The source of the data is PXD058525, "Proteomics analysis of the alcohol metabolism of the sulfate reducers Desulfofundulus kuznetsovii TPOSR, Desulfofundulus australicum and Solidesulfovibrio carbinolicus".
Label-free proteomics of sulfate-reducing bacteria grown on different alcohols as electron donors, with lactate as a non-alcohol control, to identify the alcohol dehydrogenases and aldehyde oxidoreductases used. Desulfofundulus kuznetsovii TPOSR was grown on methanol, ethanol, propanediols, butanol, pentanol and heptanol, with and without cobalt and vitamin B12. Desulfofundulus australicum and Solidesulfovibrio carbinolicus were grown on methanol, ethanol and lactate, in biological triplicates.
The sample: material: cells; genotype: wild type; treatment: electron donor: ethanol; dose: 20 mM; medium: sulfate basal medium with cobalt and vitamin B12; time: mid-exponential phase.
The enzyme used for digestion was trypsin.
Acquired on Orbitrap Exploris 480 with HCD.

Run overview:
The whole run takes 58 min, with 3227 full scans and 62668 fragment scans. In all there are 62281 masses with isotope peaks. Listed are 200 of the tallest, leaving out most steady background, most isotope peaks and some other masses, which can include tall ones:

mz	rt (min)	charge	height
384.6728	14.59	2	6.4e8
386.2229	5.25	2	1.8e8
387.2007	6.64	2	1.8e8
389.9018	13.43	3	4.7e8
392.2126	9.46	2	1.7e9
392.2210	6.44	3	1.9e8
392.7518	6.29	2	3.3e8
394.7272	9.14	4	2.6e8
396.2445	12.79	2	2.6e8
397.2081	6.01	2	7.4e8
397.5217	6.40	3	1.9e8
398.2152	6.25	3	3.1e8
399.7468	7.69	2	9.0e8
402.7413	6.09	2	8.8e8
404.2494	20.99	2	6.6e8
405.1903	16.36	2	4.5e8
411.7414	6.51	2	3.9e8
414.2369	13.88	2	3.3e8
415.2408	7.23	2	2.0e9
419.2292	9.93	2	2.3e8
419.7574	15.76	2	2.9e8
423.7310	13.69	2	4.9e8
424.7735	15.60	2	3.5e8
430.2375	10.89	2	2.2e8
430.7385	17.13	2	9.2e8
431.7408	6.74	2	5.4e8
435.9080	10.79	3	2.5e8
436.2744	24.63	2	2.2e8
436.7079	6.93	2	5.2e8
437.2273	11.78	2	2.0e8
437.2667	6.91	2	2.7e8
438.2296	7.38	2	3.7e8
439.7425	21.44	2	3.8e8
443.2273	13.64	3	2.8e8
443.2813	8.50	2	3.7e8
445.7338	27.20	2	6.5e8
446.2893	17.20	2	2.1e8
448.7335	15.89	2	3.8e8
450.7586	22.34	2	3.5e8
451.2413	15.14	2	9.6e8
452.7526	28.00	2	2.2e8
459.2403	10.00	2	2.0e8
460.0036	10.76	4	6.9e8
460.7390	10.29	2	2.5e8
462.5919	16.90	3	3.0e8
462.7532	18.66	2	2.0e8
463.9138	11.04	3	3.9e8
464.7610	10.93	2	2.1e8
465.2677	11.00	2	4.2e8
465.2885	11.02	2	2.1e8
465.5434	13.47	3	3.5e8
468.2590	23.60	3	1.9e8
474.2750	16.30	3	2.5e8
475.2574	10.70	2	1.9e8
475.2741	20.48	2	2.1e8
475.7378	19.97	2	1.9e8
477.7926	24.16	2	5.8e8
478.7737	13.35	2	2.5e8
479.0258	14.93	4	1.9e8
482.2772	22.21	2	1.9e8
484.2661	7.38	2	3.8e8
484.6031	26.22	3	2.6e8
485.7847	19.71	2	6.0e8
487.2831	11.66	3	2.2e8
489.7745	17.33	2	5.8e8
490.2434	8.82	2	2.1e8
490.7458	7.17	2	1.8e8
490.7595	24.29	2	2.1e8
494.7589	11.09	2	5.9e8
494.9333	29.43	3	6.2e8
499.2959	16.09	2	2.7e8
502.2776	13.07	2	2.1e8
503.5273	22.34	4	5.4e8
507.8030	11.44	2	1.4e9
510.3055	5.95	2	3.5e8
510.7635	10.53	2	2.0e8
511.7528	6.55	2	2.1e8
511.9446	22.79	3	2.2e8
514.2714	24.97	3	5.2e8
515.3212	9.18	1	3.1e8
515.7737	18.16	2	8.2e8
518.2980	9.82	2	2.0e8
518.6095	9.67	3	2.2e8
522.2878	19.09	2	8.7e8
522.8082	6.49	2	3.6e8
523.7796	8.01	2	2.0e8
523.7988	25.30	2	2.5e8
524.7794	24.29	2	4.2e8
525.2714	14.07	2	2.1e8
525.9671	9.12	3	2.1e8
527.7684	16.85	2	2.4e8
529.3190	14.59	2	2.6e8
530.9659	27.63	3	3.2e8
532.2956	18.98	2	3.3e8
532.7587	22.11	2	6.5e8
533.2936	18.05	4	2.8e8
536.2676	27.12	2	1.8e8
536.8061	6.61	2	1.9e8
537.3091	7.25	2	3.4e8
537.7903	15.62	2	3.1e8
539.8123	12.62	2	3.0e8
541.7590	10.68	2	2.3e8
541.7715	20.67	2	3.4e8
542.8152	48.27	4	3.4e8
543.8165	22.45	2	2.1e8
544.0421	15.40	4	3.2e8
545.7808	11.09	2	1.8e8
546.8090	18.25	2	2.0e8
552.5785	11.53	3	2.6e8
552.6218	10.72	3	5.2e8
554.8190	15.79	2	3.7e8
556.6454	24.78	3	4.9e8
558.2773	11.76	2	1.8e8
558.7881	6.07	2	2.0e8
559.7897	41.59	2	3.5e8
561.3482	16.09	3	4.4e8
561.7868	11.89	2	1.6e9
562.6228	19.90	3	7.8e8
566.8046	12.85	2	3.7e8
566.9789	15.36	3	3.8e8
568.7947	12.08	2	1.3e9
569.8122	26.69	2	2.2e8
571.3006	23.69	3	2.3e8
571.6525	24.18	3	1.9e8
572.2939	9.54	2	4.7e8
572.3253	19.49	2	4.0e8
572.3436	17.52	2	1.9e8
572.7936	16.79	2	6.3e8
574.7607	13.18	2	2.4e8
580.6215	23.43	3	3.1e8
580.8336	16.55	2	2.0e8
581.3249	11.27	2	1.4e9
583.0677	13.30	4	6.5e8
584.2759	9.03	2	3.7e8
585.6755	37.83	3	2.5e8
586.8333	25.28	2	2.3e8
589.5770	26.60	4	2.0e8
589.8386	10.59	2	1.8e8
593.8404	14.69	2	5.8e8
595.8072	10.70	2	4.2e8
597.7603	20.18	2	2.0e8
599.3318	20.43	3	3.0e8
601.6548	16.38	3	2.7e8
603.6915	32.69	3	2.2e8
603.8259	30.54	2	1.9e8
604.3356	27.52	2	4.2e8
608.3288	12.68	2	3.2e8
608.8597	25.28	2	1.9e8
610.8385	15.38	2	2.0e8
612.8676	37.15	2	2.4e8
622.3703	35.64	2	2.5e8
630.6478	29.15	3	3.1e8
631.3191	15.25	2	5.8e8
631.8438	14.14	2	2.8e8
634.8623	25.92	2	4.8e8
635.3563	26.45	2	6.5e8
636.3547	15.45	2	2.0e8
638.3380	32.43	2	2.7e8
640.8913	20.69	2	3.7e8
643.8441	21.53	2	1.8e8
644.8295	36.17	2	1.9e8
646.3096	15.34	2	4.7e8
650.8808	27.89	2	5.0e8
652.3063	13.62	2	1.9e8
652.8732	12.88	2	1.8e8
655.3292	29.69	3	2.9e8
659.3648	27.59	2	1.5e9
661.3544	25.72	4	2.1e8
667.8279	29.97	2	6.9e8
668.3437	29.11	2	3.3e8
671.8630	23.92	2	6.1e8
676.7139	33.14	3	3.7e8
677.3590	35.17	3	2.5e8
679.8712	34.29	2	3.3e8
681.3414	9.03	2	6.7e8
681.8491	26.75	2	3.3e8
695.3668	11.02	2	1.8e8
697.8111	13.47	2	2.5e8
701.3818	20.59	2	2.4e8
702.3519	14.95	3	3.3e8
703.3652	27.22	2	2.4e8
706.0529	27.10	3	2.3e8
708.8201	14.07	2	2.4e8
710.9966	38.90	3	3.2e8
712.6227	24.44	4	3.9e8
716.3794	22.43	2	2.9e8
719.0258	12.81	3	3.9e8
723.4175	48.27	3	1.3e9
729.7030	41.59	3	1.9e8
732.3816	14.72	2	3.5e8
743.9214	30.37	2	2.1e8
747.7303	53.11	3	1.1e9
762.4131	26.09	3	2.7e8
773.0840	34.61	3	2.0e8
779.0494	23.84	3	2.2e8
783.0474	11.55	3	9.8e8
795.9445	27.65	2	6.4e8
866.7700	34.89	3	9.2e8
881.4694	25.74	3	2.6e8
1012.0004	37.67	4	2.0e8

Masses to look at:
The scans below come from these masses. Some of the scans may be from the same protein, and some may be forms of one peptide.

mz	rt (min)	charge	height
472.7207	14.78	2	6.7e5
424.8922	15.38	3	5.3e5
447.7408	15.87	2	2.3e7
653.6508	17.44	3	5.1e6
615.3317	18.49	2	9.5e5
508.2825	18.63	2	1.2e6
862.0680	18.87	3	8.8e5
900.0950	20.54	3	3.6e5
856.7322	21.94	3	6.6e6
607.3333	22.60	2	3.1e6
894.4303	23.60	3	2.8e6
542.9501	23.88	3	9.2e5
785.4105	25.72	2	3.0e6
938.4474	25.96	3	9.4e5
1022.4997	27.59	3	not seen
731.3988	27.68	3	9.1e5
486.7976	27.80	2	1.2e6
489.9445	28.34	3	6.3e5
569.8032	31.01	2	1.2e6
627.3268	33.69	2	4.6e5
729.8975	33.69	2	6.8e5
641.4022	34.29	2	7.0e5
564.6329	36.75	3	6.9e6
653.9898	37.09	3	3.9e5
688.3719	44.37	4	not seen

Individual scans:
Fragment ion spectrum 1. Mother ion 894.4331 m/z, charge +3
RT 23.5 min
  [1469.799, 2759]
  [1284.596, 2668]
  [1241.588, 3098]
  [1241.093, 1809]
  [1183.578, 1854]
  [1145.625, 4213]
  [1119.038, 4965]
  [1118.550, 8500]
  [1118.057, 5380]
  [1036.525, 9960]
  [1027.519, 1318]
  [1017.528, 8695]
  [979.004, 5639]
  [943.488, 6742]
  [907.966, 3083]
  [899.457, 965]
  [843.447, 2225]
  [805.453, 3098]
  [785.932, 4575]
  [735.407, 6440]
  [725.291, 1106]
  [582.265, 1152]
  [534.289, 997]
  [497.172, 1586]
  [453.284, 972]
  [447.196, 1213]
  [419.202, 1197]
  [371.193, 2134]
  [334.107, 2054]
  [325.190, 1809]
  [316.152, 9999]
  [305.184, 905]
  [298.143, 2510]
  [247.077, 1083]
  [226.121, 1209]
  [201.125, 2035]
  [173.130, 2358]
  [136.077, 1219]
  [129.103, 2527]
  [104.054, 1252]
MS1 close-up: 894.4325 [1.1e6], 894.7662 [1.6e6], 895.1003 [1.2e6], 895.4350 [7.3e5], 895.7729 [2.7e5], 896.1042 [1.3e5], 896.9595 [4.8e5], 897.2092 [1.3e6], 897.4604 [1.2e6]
Top hit: ISDMYDAAEDTPQVKPDGTLTQSAK
Match probability: 99%
Other possibilities: none
From: Uncharacterized protein (C3Y92_04575, A0A4P6HIC2, Solidesulfovibrio carbinolicus)
Annotation:
316.152: b(3)
1036.525: y(20)++
1017.528: y(10)
1118.550: y(21)++ iso1
943.488: y(18)++
735.407: y(14)++
979.004: y(19)++
1118.057: y(21)++
785.932: y(15)++
1145.625: y(11)
805.453: y(8)
1241.588: y(23)++ iso1
907.966: y(17)++
1469.799: y(14)
1284.596: y(24)++
129.103: y(1)-H2O
298.143: b(3)-H2O
173.130: a(2)
843.447: y(16)++
334.107: internal-SDM
201.125: b(2)
1183.578: y(22)++
325.190: internal-PQV
1241.093: y(23)++
497.172: internal-SDMY
1027.519: y(20)-H2O++
104.054: M immonium
136.077: Y immonium
447.196: b(4)
226.121: internal-PQ
419.202: a(4)
725.291: b(6)
247.077: internal-DM
534.289: y(5)
453.284: internal-PQVK
899.457: y(17)-NH3++
305.184: y(3)

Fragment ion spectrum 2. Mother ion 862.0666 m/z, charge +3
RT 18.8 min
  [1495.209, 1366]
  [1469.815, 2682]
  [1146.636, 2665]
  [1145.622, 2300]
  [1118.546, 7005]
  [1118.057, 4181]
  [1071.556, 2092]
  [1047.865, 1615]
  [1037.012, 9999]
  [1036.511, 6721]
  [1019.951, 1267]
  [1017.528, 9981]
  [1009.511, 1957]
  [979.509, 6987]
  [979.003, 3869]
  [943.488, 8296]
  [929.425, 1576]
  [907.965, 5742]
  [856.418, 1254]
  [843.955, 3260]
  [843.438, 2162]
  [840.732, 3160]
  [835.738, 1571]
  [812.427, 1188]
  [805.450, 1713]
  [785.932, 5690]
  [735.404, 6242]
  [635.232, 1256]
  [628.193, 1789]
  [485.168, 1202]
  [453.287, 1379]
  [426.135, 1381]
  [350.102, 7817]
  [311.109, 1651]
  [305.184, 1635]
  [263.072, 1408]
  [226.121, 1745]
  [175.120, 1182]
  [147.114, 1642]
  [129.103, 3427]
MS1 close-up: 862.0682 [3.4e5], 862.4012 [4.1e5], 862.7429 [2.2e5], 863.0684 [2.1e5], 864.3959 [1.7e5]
Compared with scan 1, this peptide measures about 97.10 Da lighter. Recurring here: scan 1's y(14)++, y(15)++, y(16)++, y(17)++, y(18)++, y(19)++, y(20)++ and y(21)++. Moved by the same mass: that scan's b(4) to 350.102 (b(3) here), b(6) to 628.193 (b(5) here).
Top hit: SDM(ox)YDAAEDTPQVKPDGTLTQSAK
Match probability: 99%
Other possibilities: none
From: Uncharacterized protein (C3Y92_04575, A0A4P6HIC2, Solidesulfovibrio carbinolicus)
Annotation:
1037.012: y(20)++ iso1
1017.528: y(10)
943.488: y(18)++
350.102: b(3)
979.509: y(19)++ iso1
1036.511: y(20)++
735.404: y(14)++
907.965: y(17)++
785.932: y(15)++
1118.057: y(21)++
979.003: y(19)++
129.103: y(1)-H2O
840.732: prec-CH4SO+++
1469.815: y(14)
1145.622: y(11)
843.438: y(16)++
628.193: b(5)
226.121: internal-PQ
805.450: y(8)
311.109: internal-M(ox)Y
147.114: y(1)
305.184: y(3)
263.072: internal-DM(ox)
426.135: internal-DM(ox)Y
453.287: internal-PQVK
635.232: b(6)-CH4SO

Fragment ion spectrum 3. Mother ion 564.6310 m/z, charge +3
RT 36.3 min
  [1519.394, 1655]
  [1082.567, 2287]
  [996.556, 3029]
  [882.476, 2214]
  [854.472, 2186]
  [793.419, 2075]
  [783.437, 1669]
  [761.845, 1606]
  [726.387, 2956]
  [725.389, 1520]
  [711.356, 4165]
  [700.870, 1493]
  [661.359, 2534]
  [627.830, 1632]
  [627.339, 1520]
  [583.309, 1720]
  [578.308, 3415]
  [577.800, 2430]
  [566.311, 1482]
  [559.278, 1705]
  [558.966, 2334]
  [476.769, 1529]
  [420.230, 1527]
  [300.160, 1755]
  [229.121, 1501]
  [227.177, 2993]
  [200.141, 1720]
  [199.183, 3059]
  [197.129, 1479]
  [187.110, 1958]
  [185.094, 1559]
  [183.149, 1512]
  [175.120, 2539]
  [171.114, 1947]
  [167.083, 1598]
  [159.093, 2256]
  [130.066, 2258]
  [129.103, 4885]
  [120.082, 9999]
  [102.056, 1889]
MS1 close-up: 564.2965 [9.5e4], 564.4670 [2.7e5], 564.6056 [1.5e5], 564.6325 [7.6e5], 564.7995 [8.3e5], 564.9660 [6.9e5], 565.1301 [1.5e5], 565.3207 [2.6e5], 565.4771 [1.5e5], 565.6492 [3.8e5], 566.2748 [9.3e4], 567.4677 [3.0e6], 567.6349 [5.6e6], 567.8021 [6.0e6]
Top hit: no peptide assigned

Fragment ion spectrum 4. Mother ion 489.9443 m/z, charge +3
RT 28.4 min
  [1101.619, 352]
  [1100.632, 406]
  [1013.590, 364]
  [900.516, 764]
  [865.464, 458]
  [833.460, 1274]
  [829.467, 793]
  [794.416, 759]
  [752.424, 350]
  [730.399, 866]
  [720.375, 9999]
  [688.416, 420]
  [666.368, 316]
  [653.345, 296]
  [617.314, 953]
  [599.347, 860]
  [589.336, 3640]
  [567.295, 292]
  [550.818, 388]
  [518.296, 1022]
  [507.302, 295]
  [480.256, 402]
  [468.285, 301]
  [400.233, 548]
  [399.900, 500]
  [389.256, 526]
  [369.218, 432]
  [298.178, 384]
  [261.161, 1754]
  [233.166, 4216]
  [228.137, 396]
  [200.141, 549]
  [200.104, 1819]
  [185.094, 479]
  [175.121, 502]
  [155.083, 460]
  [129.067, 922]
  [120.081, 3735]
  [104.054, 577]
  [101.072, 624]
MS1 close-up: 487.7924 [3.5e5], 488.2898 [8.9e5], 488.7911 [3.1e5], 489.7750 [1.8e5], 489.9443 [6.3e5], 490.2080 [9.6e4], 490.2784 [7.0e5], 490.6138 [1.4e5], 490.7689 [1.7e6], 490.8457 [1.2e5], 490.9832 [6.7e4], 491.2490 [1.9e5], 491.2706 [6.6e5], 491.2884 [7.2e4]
Top hit: GAAAPSLAVIHAFSR
Match probability: 99%
Other possibilities: none
From: Sensory/regulatory protein RpfC (C3Y92_00205, A0A4P6HFP0, Solidesulfovibrio carbinolicus)
Annotation:
120.081: F immonium
200.104: b(3)
617.314: y(5)
129.067: b(2)
730.399: y(6)
599.347: y(11)++
829.467: y(7)
900.516: y(8)
101.072: a(2)
175.121: y(1)
369.218: internal-APSL
1100.632: y(10)
480.256: y(4)
550.818: y(10)++
298.178: internal-PSL
1013.590: y(9)
468.285: internal-PSLAV
507.302: y(9)++
Further peaks fit a co-eluting peptide: FLMAELTR (2+), giving b(2) 261.161, y(3) 389.256, y(4) 518.296, y(5) 589.336, y(6) 720.375, y(7) 833.460

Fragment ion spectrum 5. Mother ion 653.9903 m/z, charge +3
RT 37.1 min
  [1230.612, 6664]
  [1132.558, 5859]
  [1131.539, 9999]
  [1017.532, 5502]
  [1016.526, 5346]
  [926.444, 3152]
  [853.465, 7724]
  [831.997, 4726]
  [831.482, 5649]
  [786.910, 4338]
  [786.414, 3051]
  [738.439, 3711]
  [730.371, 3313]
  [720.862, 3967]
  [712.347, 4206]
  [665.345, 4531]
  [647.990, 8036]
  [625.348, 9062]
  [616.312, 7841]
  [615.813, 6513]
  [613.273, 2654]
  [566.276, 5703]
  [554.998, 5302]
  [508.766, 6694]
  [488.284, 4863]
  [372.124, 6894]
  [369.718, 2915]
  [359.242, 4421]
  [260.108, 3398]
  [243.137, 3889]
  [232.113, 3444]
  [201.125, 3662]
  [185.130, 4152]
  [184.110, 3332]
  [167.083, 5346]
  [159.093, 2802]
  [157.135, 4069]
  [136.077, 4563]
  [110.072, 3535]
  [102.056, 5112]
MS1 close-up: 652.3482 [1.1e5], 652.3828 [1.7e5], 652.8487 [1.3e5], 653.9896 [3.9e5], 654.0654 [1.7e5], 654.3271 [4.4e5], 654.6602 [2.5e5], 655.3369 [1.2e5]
Top hit: QMELEVVDYDLHELAR
Match probability: 99%
Other possibilities: none
From: Sensory/regulatory protein RpfC (C3Y92_00205, A0A4P6HFP0, Solidesulfovibrio carbinolicus)
Annotation:
1131.539: y(9)
625.348: y(5)
647.990: prec-H2O+++
616.312: y(10)++ iso1
853.465: y(7)
372.124: b(3)-NH3
508.766: y(8)++
1230.612: y(10)
615.813: y(10)++
566.276: y(9)++
1017.532: y(8) iso1
1016.526: y(8)
102.056: E immonium
488.284: y(4)
136.077: Y immonium
665.345: y(11)++
359.242: y(3)
786.910: y(13)++ iso1
712.347: b(6)-H2O
185.130: internal-LA
157.135: internal-LA-CO
720.862: y(12)-H2O++
243.137: internal-EL
738.439: y(6)
110.072: H immonium
232.113: a(2)
260.108: b(2)
926.444: b(8)-H2O
786.414: y(13)++
369.718: y(6)++
613.273: b(5)-H2O

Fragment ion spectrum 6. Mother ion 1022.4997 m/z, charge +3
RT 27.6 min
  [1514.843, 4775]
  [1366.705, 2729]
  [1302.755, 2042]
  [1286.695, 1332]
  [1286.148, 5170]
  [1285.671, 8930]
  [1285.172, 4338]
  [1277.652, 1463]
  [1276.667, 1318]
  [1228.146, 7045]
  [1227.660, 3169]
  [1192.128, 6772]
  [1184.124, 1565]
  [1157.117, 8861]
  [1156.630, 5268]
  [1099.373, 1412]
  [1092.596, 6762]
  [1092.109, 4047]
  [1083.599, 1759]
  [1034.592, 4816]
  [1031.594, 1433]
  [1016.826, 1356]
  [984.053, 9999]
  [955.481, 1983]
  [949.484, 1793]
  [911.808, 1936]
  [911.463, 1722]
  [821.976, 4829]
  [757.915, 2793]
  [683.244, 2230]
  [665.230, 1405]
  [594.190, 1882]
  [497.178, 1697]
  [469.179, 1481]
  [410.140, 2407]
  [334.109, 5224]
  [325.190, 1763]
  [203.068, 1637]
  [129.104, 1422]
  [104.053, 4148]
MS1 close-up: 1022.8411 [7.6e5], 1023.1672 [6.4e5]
Top hit: SDMYDAAEDTPQVKPDGTLTQSAKDILR
Match probability: 90%
Other possibilities: none
From: Uncharacterized protein (C3Y92_04575, A0A4P6HIC2, Solidesulfovibrio carbinolicus)
Annotation:
984.053: y(18)++
1285.671: y(24)++ iso1
1192.128: y(22)++
1156.630: y(21)++
334.109: b(3)
821.976: y(15)++
1034.592: y(19)++
1514.843: y(14)
1285.172: y(24)++
104.053: M immonium
1092.109: y(20)++
1227.660: y(23)++
757.915: y(14)++
1366.705: y(25)++
410.140: internal-DMY
683.244: b(6)
1302.755: y(12)
594.190: b(5)-H2O
325.190: internal-PQV
1083.599: y(20)-NH3++
497.178: b(4)
203.068: b(2)
469.179: a(4)
1031.594: y(9)
1099.373: b(10)
665.230: b(6)-H2O
1016.826: prec-NH3+++
1276.667: y(24)-NH3++

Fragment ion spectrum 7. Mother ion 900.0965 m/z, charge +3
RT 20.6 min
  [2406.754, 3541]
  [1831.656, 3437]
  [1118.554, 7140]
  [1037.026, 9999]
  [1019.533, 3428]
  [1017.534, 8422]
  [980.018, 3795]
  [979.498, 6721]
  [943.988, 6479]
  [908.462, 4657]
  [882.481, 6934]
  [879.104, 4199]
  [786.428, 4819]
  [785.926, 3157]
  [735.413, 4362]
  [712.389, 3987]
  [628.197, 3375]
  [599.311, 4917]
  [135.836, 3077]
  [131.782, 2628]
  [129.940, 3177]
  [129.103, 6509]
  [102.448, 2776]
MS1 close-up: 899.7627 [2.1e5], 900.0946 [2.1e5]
Top hit: ISDM(ox)YDAAEDTPQ(deam)VKPDGTLTQSAK
Match probability: 35%
Other possibilities: none
From: Uncharacterized protein (C3Y92_04575, A0A4P6HIC2, Solidesulfovibrio carbinolicus), if the peptide is right
Annotation:
1037.026: y(20)++
1017.534: y(10)
1118.554: y(21)++
979.498: y(19)++
129.103: y(1)-H2O
943.988: y(18)++
786.428: y(15)++
908.462: y(17)++

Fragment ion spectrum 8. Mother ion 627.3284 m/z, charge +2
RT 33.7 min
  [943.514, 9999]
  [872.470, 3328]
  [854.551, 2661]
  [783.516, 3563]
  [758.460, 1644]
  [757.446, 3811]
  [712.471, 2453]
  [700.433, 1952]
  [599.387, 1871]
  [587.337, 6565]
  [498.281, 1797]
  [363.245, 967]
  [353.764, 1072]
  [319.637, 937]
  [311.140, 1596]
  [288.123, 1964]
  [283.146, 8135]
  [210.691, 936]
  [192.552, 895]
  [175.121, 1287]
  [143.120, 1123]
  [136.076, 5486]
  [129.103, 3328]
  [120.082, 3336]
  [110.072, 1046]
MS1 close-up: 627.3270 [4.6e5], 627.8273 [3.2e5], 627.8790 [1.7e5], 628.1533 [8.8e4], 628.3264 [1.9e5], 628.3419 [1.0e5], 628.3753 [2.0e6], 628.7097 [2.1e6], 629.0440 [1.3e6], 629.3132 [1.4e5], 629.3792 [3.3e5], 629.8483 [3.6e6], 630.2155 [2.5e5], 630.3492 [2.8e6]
Top hit: FYADGLPALMR
Match probability: 99%
Other possibilities: none
From: Copper-translocating P-type ATPase (C3Y92_05165, A0A4P6HJM1, Solidesulfovibrio carbinolicus)
Annotation:
943.514: y(9)
283.146: a(2)
587.337: y(5)
136.076: Y immonium
757.446: y(7)
120.082: F immonium
872.470: y(8)
700.433: y(6)
311.140: b(2)
175.121: y(1)

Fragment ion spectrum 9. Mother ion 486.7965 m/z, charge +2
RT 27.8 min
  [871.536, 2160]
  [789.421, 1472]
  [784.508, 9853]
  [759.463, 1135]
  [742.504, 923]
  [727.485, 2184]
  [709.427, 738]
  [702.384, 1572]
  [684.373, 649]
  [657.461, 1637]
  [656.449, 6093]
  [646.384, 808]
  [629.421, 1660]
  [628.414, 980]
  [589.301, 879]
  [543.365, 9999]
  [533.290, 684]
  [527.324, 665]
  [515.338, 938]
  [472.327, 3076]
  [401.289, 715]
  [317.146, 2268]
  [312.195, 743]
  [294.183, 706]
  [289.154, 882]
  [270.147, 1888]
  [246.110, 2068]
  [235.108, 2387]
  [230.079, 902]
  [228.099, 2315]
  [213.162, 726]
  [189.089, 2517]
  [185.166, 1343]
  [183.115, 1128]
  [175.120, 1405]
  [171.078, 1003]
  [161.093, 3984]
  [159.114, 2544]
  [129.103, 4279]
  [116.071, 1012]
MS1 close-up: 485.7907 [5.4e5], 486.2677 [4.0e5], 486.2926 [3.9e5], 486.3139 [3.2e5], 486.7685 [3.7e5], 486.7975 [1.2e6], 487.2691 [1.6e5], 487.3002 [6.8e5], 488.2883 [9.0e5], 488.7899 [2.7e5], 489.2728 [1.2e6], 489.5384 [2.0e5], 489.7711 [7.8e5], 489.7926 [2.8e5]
Top hit: TSGAIAALLR
Match probability: 99%
Other possibilities: none
From: Copper-translocating P-type ATPase (C3Y92_05165, A0A4P6HJM1, Solidesulfovibrio carbinolicus)
Annotation:
543.365: y(5)
784.508: y(8)
656.449: y(6)
161.093: a(2)
472.327: y(4)
189.089: b(2)
228.099: b(3)-H2O
317.146: b(4)
727.485: y(7)
871.536: y(9)
246.110: b(3)
175.120: y(1)
171.078: b(2)-H2O
289.154: a(4)
401.289: y(3)

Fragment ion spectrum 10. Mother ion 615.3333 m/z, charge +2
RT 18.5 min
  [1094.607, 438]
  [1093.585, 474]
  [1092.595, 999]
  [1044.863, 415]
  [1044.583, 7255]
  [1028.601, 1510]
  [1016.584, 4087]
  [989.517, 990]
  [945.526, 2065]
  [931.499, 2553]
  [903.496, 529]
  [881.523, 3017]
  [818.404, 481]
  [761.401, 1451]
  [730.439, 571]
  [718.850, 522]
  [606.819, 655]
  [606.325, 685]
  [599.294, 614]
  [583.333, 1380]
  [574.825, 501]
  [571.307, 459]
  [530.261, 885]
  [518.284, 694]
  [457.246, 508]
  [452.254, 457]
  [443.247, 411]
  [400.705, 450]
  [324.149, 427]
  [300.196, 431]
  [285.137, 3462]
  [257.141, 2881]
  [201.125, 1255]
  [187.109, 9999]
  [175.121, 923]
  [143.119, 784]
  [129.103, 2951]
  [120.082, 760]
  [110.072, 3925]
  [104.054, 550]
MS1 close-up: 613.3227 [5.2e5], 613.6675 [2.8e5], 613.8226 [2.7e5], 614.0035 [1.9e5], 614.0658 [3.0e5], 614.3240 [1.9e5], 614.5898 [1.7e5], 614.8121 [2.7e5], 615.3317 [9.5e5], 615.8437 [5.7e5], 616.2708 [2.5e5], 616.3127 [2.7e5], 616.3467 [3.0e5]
Top hit: HFSQVLPM(ox)VR
Match probability: 99%
Other possibilities: none
From: Uncharacterized protein (C3Y92_04575, A0A4P6HIC2, Solidesulfovibrio carbinolicus)
Annotation:
110.072: H immonium
285.137: b(2)
881.523: y(8)-CH4SO
257.141: a(2)
945.526: y(8)
1028.601: y(9)-CH4SO
583.333: prec-CH4SO++
1092.595: y(9)
175.121: y(1)
120.082: F immonium
518.284: y(4)
606.325: prec-H2O++
606.819: prec-NH3++
599.294: b(5)
730.439: y(6)
104.054: M immonium
571.307: a(5)

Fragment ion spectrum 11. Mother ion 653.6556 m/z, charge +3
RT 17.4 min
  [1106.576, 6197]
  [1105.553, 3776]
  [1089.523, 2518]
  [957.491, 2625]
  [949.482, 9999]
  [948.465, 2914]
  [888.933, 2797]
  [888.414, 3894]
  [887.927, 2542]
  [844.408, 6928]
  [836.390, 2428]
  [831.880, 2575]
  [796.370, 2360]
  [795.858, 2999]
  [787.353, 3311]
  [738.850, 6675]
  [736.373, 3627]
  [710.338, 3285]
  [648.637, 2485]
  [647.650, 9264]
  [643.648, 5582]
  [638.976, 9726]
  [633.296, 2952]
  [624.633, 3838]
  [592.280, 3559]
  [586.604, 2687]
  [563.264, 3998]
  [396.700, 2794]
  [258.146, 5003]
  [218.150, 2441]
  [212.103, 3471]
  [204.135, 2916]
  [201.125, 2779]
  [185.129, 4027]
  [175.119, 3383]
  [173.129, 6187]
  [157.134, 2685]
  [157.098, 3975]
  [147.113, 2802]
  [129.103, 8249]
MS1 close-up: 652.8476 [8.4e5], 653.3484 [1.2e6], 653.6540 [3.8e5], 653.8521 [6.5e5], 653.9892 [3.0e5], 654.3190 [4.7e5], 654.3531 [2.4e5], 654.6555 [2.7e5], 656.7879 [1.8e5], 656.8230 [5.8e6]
Top hit: no peptide assigned

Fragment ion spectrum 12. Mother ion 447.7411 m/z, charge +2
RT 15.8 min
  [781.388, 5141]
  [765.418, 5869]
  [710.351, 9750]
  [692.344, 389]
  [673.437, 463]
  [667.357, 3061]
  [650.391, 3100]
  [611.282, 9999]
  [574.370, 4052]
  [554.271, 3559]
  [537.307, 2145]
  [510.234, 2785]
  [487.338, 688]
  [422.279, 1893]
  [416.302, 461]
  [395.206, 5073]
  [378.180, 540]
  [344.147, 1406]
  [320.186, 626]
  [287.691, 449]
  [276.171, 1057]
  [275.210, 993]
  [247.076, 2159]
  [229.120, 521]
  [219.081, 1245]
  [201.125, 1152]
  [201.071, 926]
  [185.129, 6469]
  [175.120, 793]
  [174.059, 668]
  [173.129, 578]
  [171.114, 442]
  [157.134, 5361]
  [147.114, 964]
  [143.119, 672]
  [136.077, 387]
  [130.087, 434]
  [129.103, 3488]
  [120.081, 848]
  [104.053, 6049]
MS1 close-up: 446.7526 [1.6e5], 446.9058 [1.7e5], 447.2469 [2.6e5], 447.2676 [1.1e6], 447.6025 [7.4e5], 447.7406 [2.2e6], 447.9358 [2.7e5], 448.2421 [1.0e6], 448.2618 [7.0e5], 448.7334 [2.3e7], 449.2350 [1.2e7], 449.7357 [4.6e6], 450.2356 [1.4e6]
Top hit: LAVTDYGR
Match probability: 99%
Other possibilities: none
From: Uncharacterized protein (C3Y92_04575, A0A4P6HIC2, Solidesulfovibrio carbinolicus)
Annotation:
611.282: y(5)
710.351: y(6)
185.129: b(2)
157.134: a(2)
781.388: y(7)
395.206: y(3)
510.234: y(4)
201.125: internal-VT
175.120: y(1)
143.119: internal-AV-CO
173.129: internal-VT-CO
378.180: y(3)-NH3
171.114: internal-AV
692.344: y(6)-H2O
136.077: Y immonium
Further peaks fit a co-eluting peptide: MDIDFKK (2+), giving y(1) 147.114, b(2) 247.076, y(2) 275.210, y(3) 422.279, y(4) 537.307, y(5) 650.391, y(6) 765.418

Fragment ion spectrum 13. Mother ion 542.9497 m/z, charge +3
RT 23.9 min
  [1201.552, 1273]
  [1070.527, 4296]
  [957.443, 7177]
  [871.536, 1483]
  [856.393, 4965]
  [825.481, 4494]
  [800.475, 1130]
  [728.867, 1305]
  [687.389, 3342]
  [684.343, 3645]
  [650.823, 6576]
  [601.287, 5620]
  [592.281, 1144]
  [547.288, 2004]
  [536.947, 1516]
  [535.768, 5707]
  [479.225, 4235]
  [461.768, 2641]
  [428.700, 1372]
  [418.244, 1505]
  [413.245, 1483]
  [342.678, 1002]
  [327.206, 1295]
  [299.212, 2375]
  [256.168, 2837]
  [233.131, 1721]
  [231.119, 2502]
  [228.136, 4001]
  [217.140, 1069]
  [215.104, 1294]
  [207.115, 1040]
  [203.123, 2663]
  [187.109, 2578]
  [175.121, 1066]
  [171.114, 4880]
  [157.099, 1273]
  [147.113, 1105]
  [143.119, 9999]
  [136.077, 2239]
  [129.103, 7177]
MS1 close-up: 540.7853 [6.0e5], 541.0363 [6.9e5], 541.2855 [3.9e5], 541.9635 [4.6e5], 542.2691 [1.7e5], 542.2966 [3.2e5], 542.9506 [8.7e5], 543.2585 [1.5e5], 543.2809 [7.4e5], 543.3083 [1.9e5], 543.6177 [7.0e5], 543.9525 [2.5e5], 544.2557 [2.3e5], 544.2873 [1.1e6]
Top hit: GLGVVMLTGDHEATAR
Match probability: 99%
Other possibilities: none
From: Copper-translocating P-type ATPase (C3Y92_05165, A0A4P6HJM1, Solidesulfovibrio carbinolicus)
Annotation:
143.119: a(2)
129.103: internal-GV-CO
957.443: y(9)
650.823: y(12)++
535.768: y(10)++
601.287: y(11)++
856.393: y(8)
171.114: b(2)
1070.527: y(10)
479.225: y(9)++
228.136: b(3)
684.343: y(6)
256.168: internal-GVV
203.123: internal-VM-CO
231.119: internal-VM
299.212: a(4)
547.288: y(5)
536.947: prec-H2O+++
418.244: y(4)
428.700: y(8)++
728.867: y(14)++
327.206: b(4)
157.099: internal-GV
592.281: y(11)-H2O++
175.121: y(1)
342.678: y(6)++

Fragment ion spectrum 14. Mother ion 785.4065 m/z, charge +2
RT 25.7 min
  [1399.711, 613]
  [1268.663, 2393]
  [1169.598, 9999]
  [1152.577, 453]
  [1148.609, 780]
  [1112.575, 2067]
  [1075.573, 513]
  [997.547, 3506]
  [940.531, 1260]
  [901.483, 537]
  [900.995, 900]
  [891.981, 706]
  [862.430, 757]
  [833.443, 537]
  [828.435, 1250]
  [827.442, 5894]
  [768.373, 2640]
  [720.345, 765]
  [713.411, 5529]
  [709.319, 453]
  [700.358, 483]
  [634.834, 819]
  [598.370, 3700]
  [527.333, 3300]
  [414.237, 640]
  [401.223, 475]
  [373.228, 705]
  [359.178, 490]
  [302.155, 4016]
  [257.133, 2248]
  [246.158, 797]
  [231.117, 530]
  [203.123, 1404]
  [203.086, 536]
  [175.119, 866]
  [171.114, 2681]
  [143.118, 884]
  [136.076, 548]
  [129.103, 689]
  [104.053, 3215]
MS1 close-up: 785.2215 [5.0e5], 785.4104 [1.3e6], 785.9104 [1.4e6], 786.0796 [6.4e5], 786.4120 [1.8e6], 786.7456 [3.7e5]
Top hit: VAMVGDGINDAPALAR
Match probability: 90%
Other possibilities: none
From: Copper-translocating P-type ATPase (C3Y92_05165, A0A4P6HJM1, Solidesulfovibrio carbinolicus)
Annotation:
1169.598: y(12)
827.442: y(8)
302.155: b(3)
598.370: y(6)
997.547: y(10)
527.333: y(5)
104.053: M immonium
171.114: b(2)
1268.663: y(13)
1112.575: y(11)
203.123: internal-MV-CO
940.531: y(9)
143.118: a(2)
175.119: y(1)
634.834: y(13)++
246.158: y(2)
373.228: a(4)
1399.711: y(14)
203.086: internal-AM
231.117: internal-MV
359.178: internal-AMVG
700.358: y(14)++
401.223: b(4)
1152.577: y(12)-NH3

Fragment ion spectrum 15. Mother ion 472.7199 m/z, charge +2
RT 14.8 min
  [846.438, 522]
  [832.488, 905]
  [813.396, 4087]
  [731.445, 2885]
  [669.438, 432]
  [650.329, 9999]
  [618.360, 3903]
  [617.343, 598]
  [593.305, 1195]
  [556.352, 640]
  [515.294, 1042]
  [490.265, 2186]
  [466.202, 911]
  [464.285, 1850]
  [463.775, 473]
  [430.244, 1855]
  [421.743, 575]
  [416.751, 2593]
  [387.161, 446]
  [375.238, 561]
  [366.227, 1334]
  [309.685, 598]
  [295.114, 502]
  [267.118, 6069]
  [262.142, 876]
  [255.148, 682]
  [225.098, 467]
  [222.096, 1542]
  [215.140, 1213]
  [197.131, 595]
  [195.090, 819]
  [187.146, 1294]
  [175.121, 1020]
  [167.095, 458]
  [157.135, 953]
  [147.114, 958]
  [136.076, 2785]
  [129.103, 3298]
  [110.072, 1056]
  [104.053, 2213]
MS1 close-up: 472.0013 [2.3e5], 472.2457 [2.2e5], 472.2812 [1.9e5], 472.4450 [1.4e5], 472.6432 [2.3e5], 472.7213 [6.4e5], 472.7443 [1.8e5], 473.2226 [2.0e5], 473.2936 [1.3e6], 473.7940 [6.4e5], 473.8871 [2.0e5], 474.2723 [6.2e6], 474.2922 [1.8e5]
Top hit: MYGYASPR
Match probability: 95%
Other possibilities: none
From: Sensory/regulatory protein RpfC (C3Y92_00205, A0A4P6HFP0, Solidesulfovibrio carbinolicus)
Annotation:
650.329: y(6)
267.118: a(2)
813.396: y(7)
136.076: Y immonium
104.053: M immonium
430.244: y(4)
593.305: y(5)
175.121: y(1)
255.148: y(2)-NH3
295.114: b(2)
Further peaks fit a co-eluting peptide: LTIKDVTR (2+), giving b(2) 215.140, y(3) 375.238, y(4) 490.265, y(5) 618.360, y(6) 731.445

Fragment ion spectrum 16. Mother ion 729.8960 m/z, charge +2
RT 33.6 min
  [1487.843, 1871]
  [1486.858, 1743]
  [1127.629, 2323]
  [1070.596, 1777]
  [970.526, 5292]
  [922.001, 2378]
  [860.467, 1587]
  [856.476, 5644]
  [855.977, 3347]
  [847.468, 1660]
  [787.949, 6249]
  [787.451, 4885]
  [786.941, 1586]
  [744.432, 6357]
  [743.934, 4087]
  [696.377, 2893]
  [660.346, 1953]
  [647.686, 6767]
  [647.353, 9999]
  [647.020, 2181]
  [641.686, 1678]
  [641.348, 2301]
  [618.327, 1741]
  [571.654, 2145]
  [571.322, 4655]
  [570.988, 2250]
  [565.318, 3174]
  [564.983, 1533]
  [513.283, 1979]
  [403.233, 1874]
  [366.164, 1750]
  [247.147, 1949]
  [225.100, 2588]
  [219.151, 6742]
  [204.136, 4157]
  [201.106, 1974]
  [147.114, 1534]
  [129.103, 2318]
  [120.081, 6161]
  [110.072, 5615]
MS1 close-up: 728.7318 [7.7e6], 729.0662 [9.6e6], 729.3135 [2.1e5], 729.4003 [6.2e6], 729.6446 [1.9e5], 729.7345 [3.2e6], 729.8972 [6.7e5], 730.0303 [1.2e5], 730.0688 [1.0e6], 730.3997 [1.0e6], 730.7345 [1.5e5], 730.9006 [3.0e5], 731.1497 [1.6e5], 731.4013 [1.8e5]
Top hit: APYGPLSIFPPGSR
Match probability: 90%
Other possibilities: none
From: Ferrous iron transport protein A (C3Y92_08990, A0A4V0YQS8, Solidesulfovibrio carbinolicus)
Annotation:
120.081: F immonium
1127.629: y(11)
513.283: y(5)
660.346: y(6)
1070.596: y(10)
860.467: y(8)

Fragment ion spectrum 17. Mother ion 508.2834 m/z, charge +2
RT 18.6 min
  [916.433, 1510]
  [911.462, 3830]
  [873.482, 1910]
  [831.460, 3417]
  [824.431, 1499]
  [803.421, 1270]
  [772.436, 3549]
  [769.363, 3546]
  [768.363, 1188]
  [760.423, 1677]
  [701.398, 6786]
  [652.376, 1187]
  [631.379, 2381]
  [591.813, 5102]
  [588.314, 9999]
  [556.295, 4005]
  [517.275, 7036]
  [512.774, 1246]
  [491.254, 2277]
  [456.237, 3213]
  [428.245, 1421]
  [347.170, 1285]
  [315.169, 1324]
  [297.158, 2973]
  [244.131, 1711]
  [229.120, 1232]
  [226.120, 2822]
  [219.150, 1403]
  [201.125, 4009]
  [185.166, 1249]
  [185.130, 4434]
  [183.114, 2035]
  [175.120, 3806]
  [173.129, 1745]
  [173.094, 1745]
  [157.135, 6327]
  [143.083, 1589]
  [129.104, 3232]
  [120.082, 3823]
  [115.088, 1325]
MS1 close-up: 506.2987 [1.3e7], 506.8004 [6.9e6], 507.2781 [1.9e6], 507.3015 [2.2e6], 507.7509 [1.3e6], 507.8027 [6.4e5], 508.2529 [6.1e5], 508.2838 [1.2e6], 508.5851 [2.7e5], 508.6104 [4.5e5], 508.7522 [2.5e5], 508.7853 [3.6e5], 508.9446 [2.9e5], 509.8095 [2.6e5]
Top hit: AATALAGLGDR
Match probability: 99%
Other possibilities: none
From: Sensory/regulatory protein RpfC (C3Y92_00205, A0A4P6HFP0, Solidesulfovibrio carbinolicus)
Annotation:
588.314: y(6)
517.275: y(5)
701.398: y(7)
157.135: internal-AL-CO
185.130: internal-AL
175.120: y(1)
772.436: y(8)
297.158: b(4)-H2O
226.120: b(3)-H2O
873.482: y(9)
173.094: internal-AT
244.131: b(3)
143.083: b(2)
115.088: a(2)
315.169: b(4)
347.170: y(3)

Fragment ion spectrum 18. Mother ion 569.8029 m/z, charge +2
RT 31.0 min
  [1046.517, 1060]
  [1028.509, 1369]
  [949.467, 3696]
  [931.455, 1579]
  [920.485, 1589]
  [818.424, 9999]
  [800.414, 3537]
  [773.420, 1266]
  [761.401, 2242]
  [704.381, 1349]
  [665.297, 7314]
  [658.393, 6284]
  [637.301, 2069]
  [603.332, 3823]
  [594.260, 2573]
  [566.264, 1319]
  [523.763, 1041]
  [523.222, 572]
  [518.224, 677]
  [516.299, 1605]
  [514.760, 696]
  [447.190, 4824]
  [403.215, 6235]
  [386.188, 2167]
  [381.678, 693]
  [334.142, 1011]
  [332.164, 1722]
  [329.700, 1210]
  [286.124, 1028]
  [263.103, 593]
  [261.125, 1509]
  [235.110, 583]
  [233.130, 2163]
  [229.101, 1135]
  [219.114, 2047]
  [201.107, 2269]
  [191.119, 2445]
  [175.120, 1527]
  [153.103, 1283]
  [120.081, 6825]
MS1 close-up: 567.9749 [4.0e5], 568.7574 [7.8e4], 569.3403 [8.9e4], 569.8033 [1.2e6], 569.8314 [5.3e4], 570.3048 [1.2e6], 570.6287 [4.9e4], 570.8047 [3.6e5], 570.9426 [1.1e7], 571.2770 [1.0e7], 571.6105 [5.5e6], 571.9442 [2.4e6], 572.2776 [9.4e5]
Top hit: FAFDPATLTR
Match probability: 90%
Other possibilities: none
From: Copper-translocating P-type ATPase (C3Y92_05165, A0A4P6HJM1, Solidesulfovibrio carbinolicus)
Annotation:
120.081: F immonium
658.393: y(6)
191.119: a(2)
219.114: b(2)
920.485: y(8)
175.120: y(1)
773.420: y(7)
329.700: y(6)++
334.142: internal-AFD

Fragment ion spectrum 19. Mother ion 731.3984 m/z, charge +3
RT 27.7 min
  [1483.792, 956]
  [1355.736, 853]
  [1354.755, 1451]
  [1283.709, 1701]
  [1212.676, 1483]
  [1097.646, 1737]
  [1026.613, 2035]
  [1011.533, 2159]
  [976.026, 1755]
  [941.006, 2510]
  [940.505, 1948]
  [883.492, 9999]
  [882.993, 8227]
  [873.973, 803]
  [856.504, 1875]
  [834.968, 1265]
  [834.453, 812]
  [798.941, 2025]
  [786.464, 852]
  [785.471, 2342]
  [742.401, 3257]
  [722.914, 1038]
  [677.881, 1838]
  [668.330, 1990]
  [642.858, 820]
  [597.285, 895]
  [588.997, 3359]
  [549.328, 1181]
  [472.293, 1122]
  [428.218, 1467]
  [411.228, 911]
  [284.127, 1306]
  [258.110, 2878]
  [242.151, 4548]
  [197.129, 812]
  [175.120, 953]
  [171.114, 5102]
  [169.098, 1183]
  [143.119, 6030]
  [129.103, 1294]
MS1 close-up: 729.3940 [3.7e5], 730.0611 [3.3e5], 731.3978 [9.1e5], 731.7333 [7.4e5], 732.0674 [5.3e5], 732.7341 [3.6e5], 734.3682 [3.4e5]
Top hit: GIAADPALEAADAGLAGAGKTPVR
Match probability: 99%
Other possibilities: none
From: Copper-translocating P-type ATPase (C3Y92_05165, A0A4P6HJM1, Solidesulfovibrio carbinolicus)
Annotation:
883.492: y(19)++ iso1
882.993: y(19)++
143.119: a(2)
171.114: b(2)
242.151: b(3)
742.401: y(16)++
258.110: internal-AAD
941.006: y(20)++ iso1
785.471: y(8)
1011.533: y(22)++
1026.613: y(11)
798.941: y(17)++
940.505: y(20)++
856.504: y(9)
677.881: y(15)++
976.026: y(21)++
1097.646: y(12)
1283.709: y(14)
1212.676: y(13)
428.218: b(5)
1354.755: y(15)
284.127: internal-ADP
169.098: internal-PA
549.328: y(12)++
472.293: y(4)
1483.792: y(16)
175.120: y(1)
411.228: internal-PALE
197.129: internal-PV
834.453: y(18)++
873.973: y(19)-H2O++

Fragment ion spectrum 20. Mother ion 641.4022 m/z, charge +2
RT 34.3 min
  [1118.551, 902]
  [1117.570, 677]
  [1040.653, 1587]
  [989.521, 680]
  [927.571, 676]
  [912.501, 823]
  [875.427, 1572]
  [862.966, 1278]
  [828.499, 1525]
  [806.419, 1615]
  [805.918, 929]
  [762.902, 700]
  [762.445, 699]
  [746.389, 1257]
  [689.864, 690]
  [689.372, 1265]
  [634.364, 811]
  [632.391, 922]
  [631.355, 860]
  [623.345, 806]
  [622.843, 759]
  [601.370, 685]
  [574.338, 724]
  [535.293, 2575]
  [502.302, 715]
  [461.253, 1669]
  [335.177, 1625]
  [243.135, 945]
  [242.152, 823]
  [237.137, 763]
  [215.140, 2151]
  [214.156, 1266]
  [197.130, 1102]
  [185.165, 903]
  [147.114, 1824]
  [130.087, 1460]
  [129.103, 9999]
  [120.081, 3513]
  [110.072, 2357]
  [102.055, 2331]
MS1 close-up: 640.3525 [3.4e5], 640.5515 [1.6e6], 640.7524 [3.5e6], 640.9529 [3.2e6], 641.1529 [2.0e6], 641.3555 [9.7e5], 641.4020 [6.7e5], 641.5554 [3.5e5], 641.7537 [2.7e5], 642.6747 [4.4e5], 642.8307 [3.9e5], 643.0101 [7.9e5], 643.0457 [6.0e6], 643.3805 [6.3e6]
Top hit: QILVNLVANAVK
Match probability: 99%
Other possibilities: none
From: Sensory/regulatory protein RpfC (C3Y92_00205, A0A4P6HFP0, Solidesulfovibrio carbinolicus)
Annotation:
129.103: y(1)-H2O
147.114: y(1)
1040.653: y(10)
828.499: y(8)
130.087: y(1)-NH3
214.156: a(2)
632.391: prec-H2O++
242.152: b(2)
502.302: y(5)
601.370: y(6)
927.571: y(9)

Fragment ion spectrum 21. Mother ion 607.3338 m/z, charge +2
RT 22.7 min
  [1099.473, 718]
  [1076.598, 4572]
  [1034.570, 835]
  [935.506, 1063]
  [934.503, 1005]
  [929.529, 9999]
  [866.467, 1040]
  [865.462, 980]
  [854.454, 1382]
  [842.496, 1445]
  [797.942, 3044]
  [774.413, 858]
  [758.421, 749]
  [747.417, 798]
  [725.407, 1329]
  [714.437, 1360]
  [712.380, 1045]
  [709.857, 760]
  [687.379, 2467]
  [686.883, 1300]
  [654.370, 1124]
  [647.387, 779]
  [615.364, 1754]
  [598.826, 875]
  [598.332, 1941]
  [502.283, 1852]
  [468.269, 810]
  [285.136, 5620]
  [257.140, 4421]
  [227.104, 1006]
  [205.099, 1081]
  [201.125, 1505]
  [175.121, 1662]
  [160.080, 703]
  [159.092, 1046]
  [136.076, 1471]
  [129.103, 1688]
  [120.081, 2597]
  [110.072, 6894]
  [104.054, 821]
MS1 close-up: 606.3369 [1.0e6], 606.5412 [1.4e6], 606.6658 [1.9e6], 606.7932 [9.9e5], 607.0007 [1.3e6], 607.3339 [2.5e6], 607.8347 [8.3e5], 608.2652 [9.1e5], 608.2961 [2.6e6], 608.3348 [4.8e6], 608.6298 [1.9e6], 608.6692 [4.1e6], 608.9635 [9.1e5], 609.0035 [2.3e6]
Against scan 10, the neutral mass is about 16.00 Da lighter. Recurring here: scan 10's b(2) and y(1). Shifted by that mass: scan 10's y(4) to 502.283, y(6) to 714.437, y(8) to 929.529, y(9) to 1076.598.
Top hit: HFSQVLPMVR
Match probability: 99%
Other possibilities: none
From: Uncharacterized protein (C3Y92_04575, A0A4P6HIC2, Solidesulfovibrio carbinolicus)
Annotation:
929.529: y(8)
110.072: H immonium
285.136: b(2)
1076.598: y(9)
257.140: a(2)
120.081: F immonium
598.332: prec-H2O++
502.283: y(4)
615.364: y(5)
175.121: y(1)
842.496: y(7)
714.437: y(6)
712.380: b(6)
104.054: M immonium

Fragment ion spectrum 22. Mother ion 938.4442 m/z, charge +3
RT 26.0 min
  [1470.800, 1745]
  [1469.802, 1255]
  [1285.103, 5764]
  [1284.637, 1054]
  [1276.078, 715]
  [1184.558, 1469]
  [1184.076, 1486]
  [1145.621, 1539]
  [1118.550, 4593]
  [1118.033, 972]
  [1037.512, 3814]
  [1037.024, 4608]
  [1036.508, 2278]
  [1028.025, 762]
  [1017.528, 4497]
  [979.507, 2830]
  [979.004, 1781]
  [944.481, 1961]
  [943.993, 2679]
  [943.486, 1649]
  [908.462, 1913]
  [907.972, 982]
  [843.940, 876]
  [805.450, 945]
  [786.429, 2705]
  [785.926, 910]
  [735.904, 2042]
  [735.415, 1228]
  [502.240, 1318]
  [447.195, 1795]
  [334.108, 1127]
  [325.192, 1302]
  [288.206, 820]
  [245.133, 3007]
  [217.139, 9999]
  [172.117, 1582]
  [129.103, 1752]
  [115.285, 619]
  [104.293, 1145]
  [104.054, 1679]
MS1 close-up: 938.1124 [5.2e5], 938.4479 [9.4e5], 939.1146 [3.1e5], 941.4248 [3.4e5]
Top hit: MISDMYDAAEDTPQVKPDGTLTQSAK picked at isotope +1
Match probability: 60%
Other possibilities: MISDMYDAAEDTPQ(deam)VKPDGTLTQSAK (25%)
From: Uncharacterized protein (C3Y92_04575, A0A4P6HIC2, Solidesulfovibrio carbinolicus)
Annotation for the leading candidate:
217.139: a(2)
1017.528: y(10)
245.133: b(2)
979.507: y(19)++ iso1
786.429: y(15)++ iso1
943.993: y(18)++ iso1
1036.508: y(20)++
447.195: b(4)
979.004: y(19)++
129.103: y(1)-H2O
1470.800: y(14) iso1
104.054: M immonium
943.486: y(18)++
1145.621: y(11)
1469.802: y(14)
735.415: y(14)++
334.108: internal-SDM
907.972: y(17)++
1118.033: y(21)++
805.450: y(8)
785.926: y(15)++
1276.078: y(24)-NH3++

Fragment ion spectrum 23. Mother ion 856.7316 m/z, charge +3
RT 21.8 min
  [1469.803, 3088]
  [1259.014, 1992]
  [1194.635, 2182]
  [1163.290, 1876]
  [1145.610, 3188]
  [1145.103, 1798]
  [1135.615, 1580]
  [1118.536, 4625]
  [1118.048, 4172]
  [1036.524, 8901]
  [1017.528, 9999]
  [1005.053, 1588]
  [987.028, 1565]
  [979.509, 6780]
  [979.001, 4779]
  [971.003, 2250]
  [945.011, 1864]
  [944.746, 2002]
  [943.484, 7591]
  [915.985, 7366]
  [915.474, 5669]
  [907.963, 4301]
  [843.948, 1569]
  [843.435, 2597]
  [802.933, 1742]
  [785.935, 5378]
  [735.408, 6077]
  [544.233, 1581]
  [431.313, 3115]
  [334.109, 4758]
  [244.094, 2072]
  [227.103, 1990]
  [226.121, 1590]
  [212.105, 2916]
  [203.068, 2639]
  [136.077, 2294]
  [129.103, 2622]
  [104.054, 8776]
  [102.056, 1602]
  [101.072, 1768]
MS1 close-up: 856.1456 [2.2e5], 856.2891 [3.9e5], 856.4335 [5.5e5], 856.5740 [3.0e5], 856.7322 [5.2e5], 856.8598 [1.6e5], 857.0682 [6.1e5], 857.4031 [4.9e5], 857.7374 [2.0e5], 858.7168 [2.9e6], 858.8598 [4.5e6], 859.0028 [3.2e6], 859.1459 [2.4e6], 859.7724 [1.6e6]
Compared with scan 2, the neutral mass is about 16.01 Da lighter. Recurring here: that scan's y(14)++, y(15)++, y(16)++, y(17)++, y(18)++, y(19)++, y(20)++ and y(21)++.
Top hit: SDMYDAAEDTPQVKPDGTLTQSAK
Match probability: 90%
Other possibilities: none
From: Uncharacterized protein (C3Y92_04575, A0A4P6HIC2, Solidesulfovibrio carbinolicus)
Annotation:
1017.528: y(10)
1036.524: y(20)++
104.054: M immonium
943.484: y(18)++
979.509: y(19)++ iso1
735.408: y(14)++
785.935: y(15)++
979.001: y(19)++
334.109: b(3)
907.963: y(17)++
1118.048: y(21)++
1145.610: y(11)
1469.803: y(14)
203.068: b(2)
129.103: y(1)-H2O
843.435: y(16)++
136.077: Y immonium
101.072: Q immonium
102.056: E immonium
226.121: internal-PQ

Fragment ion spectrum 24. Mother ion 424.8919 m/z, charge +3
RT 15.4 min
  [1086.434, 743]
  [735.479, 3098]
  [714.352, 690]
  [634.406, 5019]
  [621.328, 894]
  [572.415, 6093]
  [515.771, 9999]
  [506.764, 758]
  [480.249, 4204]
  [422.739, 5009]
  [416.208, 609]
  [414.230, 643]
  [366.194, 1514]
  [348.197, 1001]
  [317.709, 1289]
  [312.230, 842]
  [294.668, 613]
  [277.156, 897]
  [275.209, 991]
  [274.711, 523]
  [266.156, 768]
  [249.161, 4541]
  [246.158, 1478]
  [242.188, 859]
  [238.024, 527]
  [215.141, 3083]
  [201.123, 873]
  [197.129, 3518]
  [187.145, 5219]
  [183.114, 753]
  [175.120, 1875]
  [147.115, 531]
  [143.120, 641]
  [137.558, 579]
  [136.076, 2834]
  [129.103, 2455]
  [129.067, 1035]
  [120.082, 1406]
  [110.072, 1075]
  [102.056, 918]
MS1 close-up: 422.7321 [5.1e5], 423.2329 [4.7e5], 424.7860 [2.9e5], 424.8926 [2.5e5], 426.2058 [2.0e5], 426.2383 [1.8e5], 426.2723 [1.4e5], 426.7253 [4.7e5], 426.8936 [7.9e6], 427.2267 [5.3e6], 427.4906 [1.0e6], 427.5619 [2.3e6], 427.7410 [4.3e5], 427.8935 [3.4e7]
Top hit: EIADLAEREAR
Match probability: 99%
Other possibilities: none
From: Sensory/regulatory protein RpfC (C3Y92_00205, A0A4P6HFP0, Solidesulfovibrio carbinolicus)
Annotation:
515.771: y(9)++
422.739: y(7)++
480.249: y(8)++
215.141: a(2)
175.120: y(1)
366.194: y(6)++
246.158: y(2)
102.056: a(1)
266.156: y(4)++
506.764: y(9)-H2O++
714.352: y(6)-NH3
414.230: y(7)-NH3++

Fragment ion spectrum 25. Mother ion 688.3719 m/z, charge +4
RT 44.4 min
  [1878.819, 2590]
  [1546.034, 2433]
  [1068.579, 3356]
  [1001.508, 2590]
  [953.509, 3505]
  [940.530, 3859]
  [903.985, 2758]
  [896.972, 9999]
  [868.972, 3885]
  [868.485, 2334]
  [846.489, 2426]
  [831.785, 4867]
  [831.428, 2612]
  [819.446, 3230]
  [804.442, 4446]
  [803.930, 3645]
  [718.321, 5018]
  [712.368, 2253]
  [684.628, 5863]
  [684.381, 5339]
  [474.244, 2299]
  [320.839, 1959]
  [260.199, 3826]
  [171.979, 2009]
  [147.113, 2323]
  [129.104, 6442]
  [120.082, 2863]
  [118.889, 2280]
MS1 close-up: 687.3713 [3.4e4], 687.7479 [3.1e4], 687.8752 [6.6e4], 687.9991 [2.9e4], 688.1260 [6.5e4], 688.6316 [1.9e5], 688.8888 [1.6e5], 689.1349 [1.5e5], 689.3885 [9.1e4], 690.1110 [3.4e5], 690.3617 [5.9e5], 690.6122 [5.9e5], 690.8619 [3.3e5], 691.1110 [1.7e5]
Top hit: HFSQVLPMVRDLVNLGLLEDQNGR
Match probability: 55%
Other possibilities: none
From: Uncharacterized protein (C3Y92_04575, A0A4P6HIC2, Solidesulfovibrio carbinolicus), if the peptide is right
Annotation:
896.972: y(16)-H2O++
718.321: y(6)
120.082: F immonium
903.985: b(16)++
1001.508: y(9)
474.244: y(4)
712.368: b(6)

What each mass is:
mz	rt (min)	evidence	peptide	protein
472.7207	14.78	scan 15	MYGYASPR	Sensory/regulatory protein RpfC (A0A4P6HFP0)
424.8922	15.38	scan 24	EIADLAEREAR	Sensory/regulatory protein RpfC (A0A4P6HFP0)
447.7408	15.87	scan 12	LAVTDYGR	Uncharacterized protein (A0A4P6HIC2)
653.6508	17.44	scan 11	unknown	-
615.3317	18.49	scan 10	HFSQVLPM(ox)VR	Uncharacterized protein (A0A4P6HIC2)
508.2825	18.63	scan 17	AATALAGLGDR	Sensory/regulatory protein RpfC (A0A4P6HFP0)
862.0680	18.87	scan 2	SDM(ox)YDAAEDTPQVKPDGTLTQSAK	Uncharacterized protein (A0A4P6HIC2)
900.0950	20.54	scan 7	ISDM(ox)YDAAEDTPQ(deam)VKPDGTLTQSAK (only a guess)	Uncharacterized protein (A0A4P6HIC2), if the peptide is right
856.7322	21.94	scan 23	SDMYDAAEDTPQVKPDGTLTQSAK	Uncharacterized protein (A0A4P6HIC2)
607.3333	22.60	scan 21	HFSQVLPMVR	Uncharacterized protein (A0A4P6HIC2)
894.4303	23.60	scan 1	ISDMYDAAEDTPQVKPDGTLTQSAK	Uncharacterized protein (A0A4P6HIC2)
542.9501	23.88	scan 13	GLGVVMLTGDHEATAR	Copper-translocating P-type ATPase (A0A4P6HJM1)
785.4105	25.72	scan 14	VAMVGDGINDAPALAR	Copper-translocating P-type ATPase (A0A4P6HJM1)
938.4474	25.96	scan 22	MISDMYDAAEDTPQVKPDGTLTQSAK picked at isotope +1 (uncertain)	Uncharacterized protein (A0A4P6HIC2)
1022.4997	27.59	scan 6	SDMYDAAEDTPQVKPDGTLTQSAKDILR	Uncharacterized protein (A0A4P6HIC2)
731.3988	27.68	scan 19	GIAADPALEAADAGLAGAGKTPVR	Copper-translocating P-type ATPase (A0A4P6HJM1)
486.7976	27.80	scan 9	TSGAIAALLR	Copper-translocating P-type ATPase (A0A4P6HJM1)
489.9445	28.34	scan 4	GAAAPSLAVIHAFSR	Sensory/regulatory protein RpfC (A0A4P6HFP0)
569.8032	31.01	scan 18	FAFDPATLTR	Copper-translocating P-type ATPase (A0A4P6HJM1)
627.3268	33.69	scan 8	FYADGLPALMR	Copper-translocating P-type ATPase (A0A4P6HJM1)
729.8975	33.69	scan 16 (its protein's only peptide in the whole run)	APYGPLSIFPPGSR	Ferrous iron transport protein A (A0A4V0YQS8) (rests on one peptide)
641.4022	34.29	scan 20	QILVNLVANAVK	Sensory/regulatory protein RpfC (A0A4P6HFP0)
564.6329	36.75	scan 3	unknown	-
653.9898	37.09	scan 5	QMELEVVDYDLHELAR	Sensory/regulatory protein RpfC (A0A4P6HFP0)
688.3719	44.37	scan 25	HFSQVLPMVRDLVNLGLLEDQNGR (uncertain)	Uncharacterized protein (A0A4P6HIC2), if the peptide is right

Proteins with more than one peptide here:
- Scans 1, 2, 6, 10, 12, 21, 22 and 23: 6 peptides of Uncharacterized protein (C3Y92_04575, A0A4P6HIC2, Solidesulfovibrio carbinolicus). These scans cover residues 1-30, 48-57 and 72-79 of its 84 residues. Scans 7 and 25 may belong here too.
- Scans 4, 5, 15, 17, 20 and 24: 6 peptides of Sensory/regulatory protein RpfC (C3Y92_00205, A0A4P6HFP0, Solidesulfovibrio carbinolicus). These scans cover residues 45-59, 144-154, 232-242, 273-280, 745-760 and 798-809 of its 1199 residues.
- Scans 8, 9, 13, 14, 18 and 19: 6 peptides of Copper-translocating P-type ATPase (C3Y92_05165, A0A4P6HJM1, Solidesulfovibrio carbinolicus). These scans cover residues 122-131, 227-237, 303-312, 606-629, 661-676 and 710-725 of its 832 residues.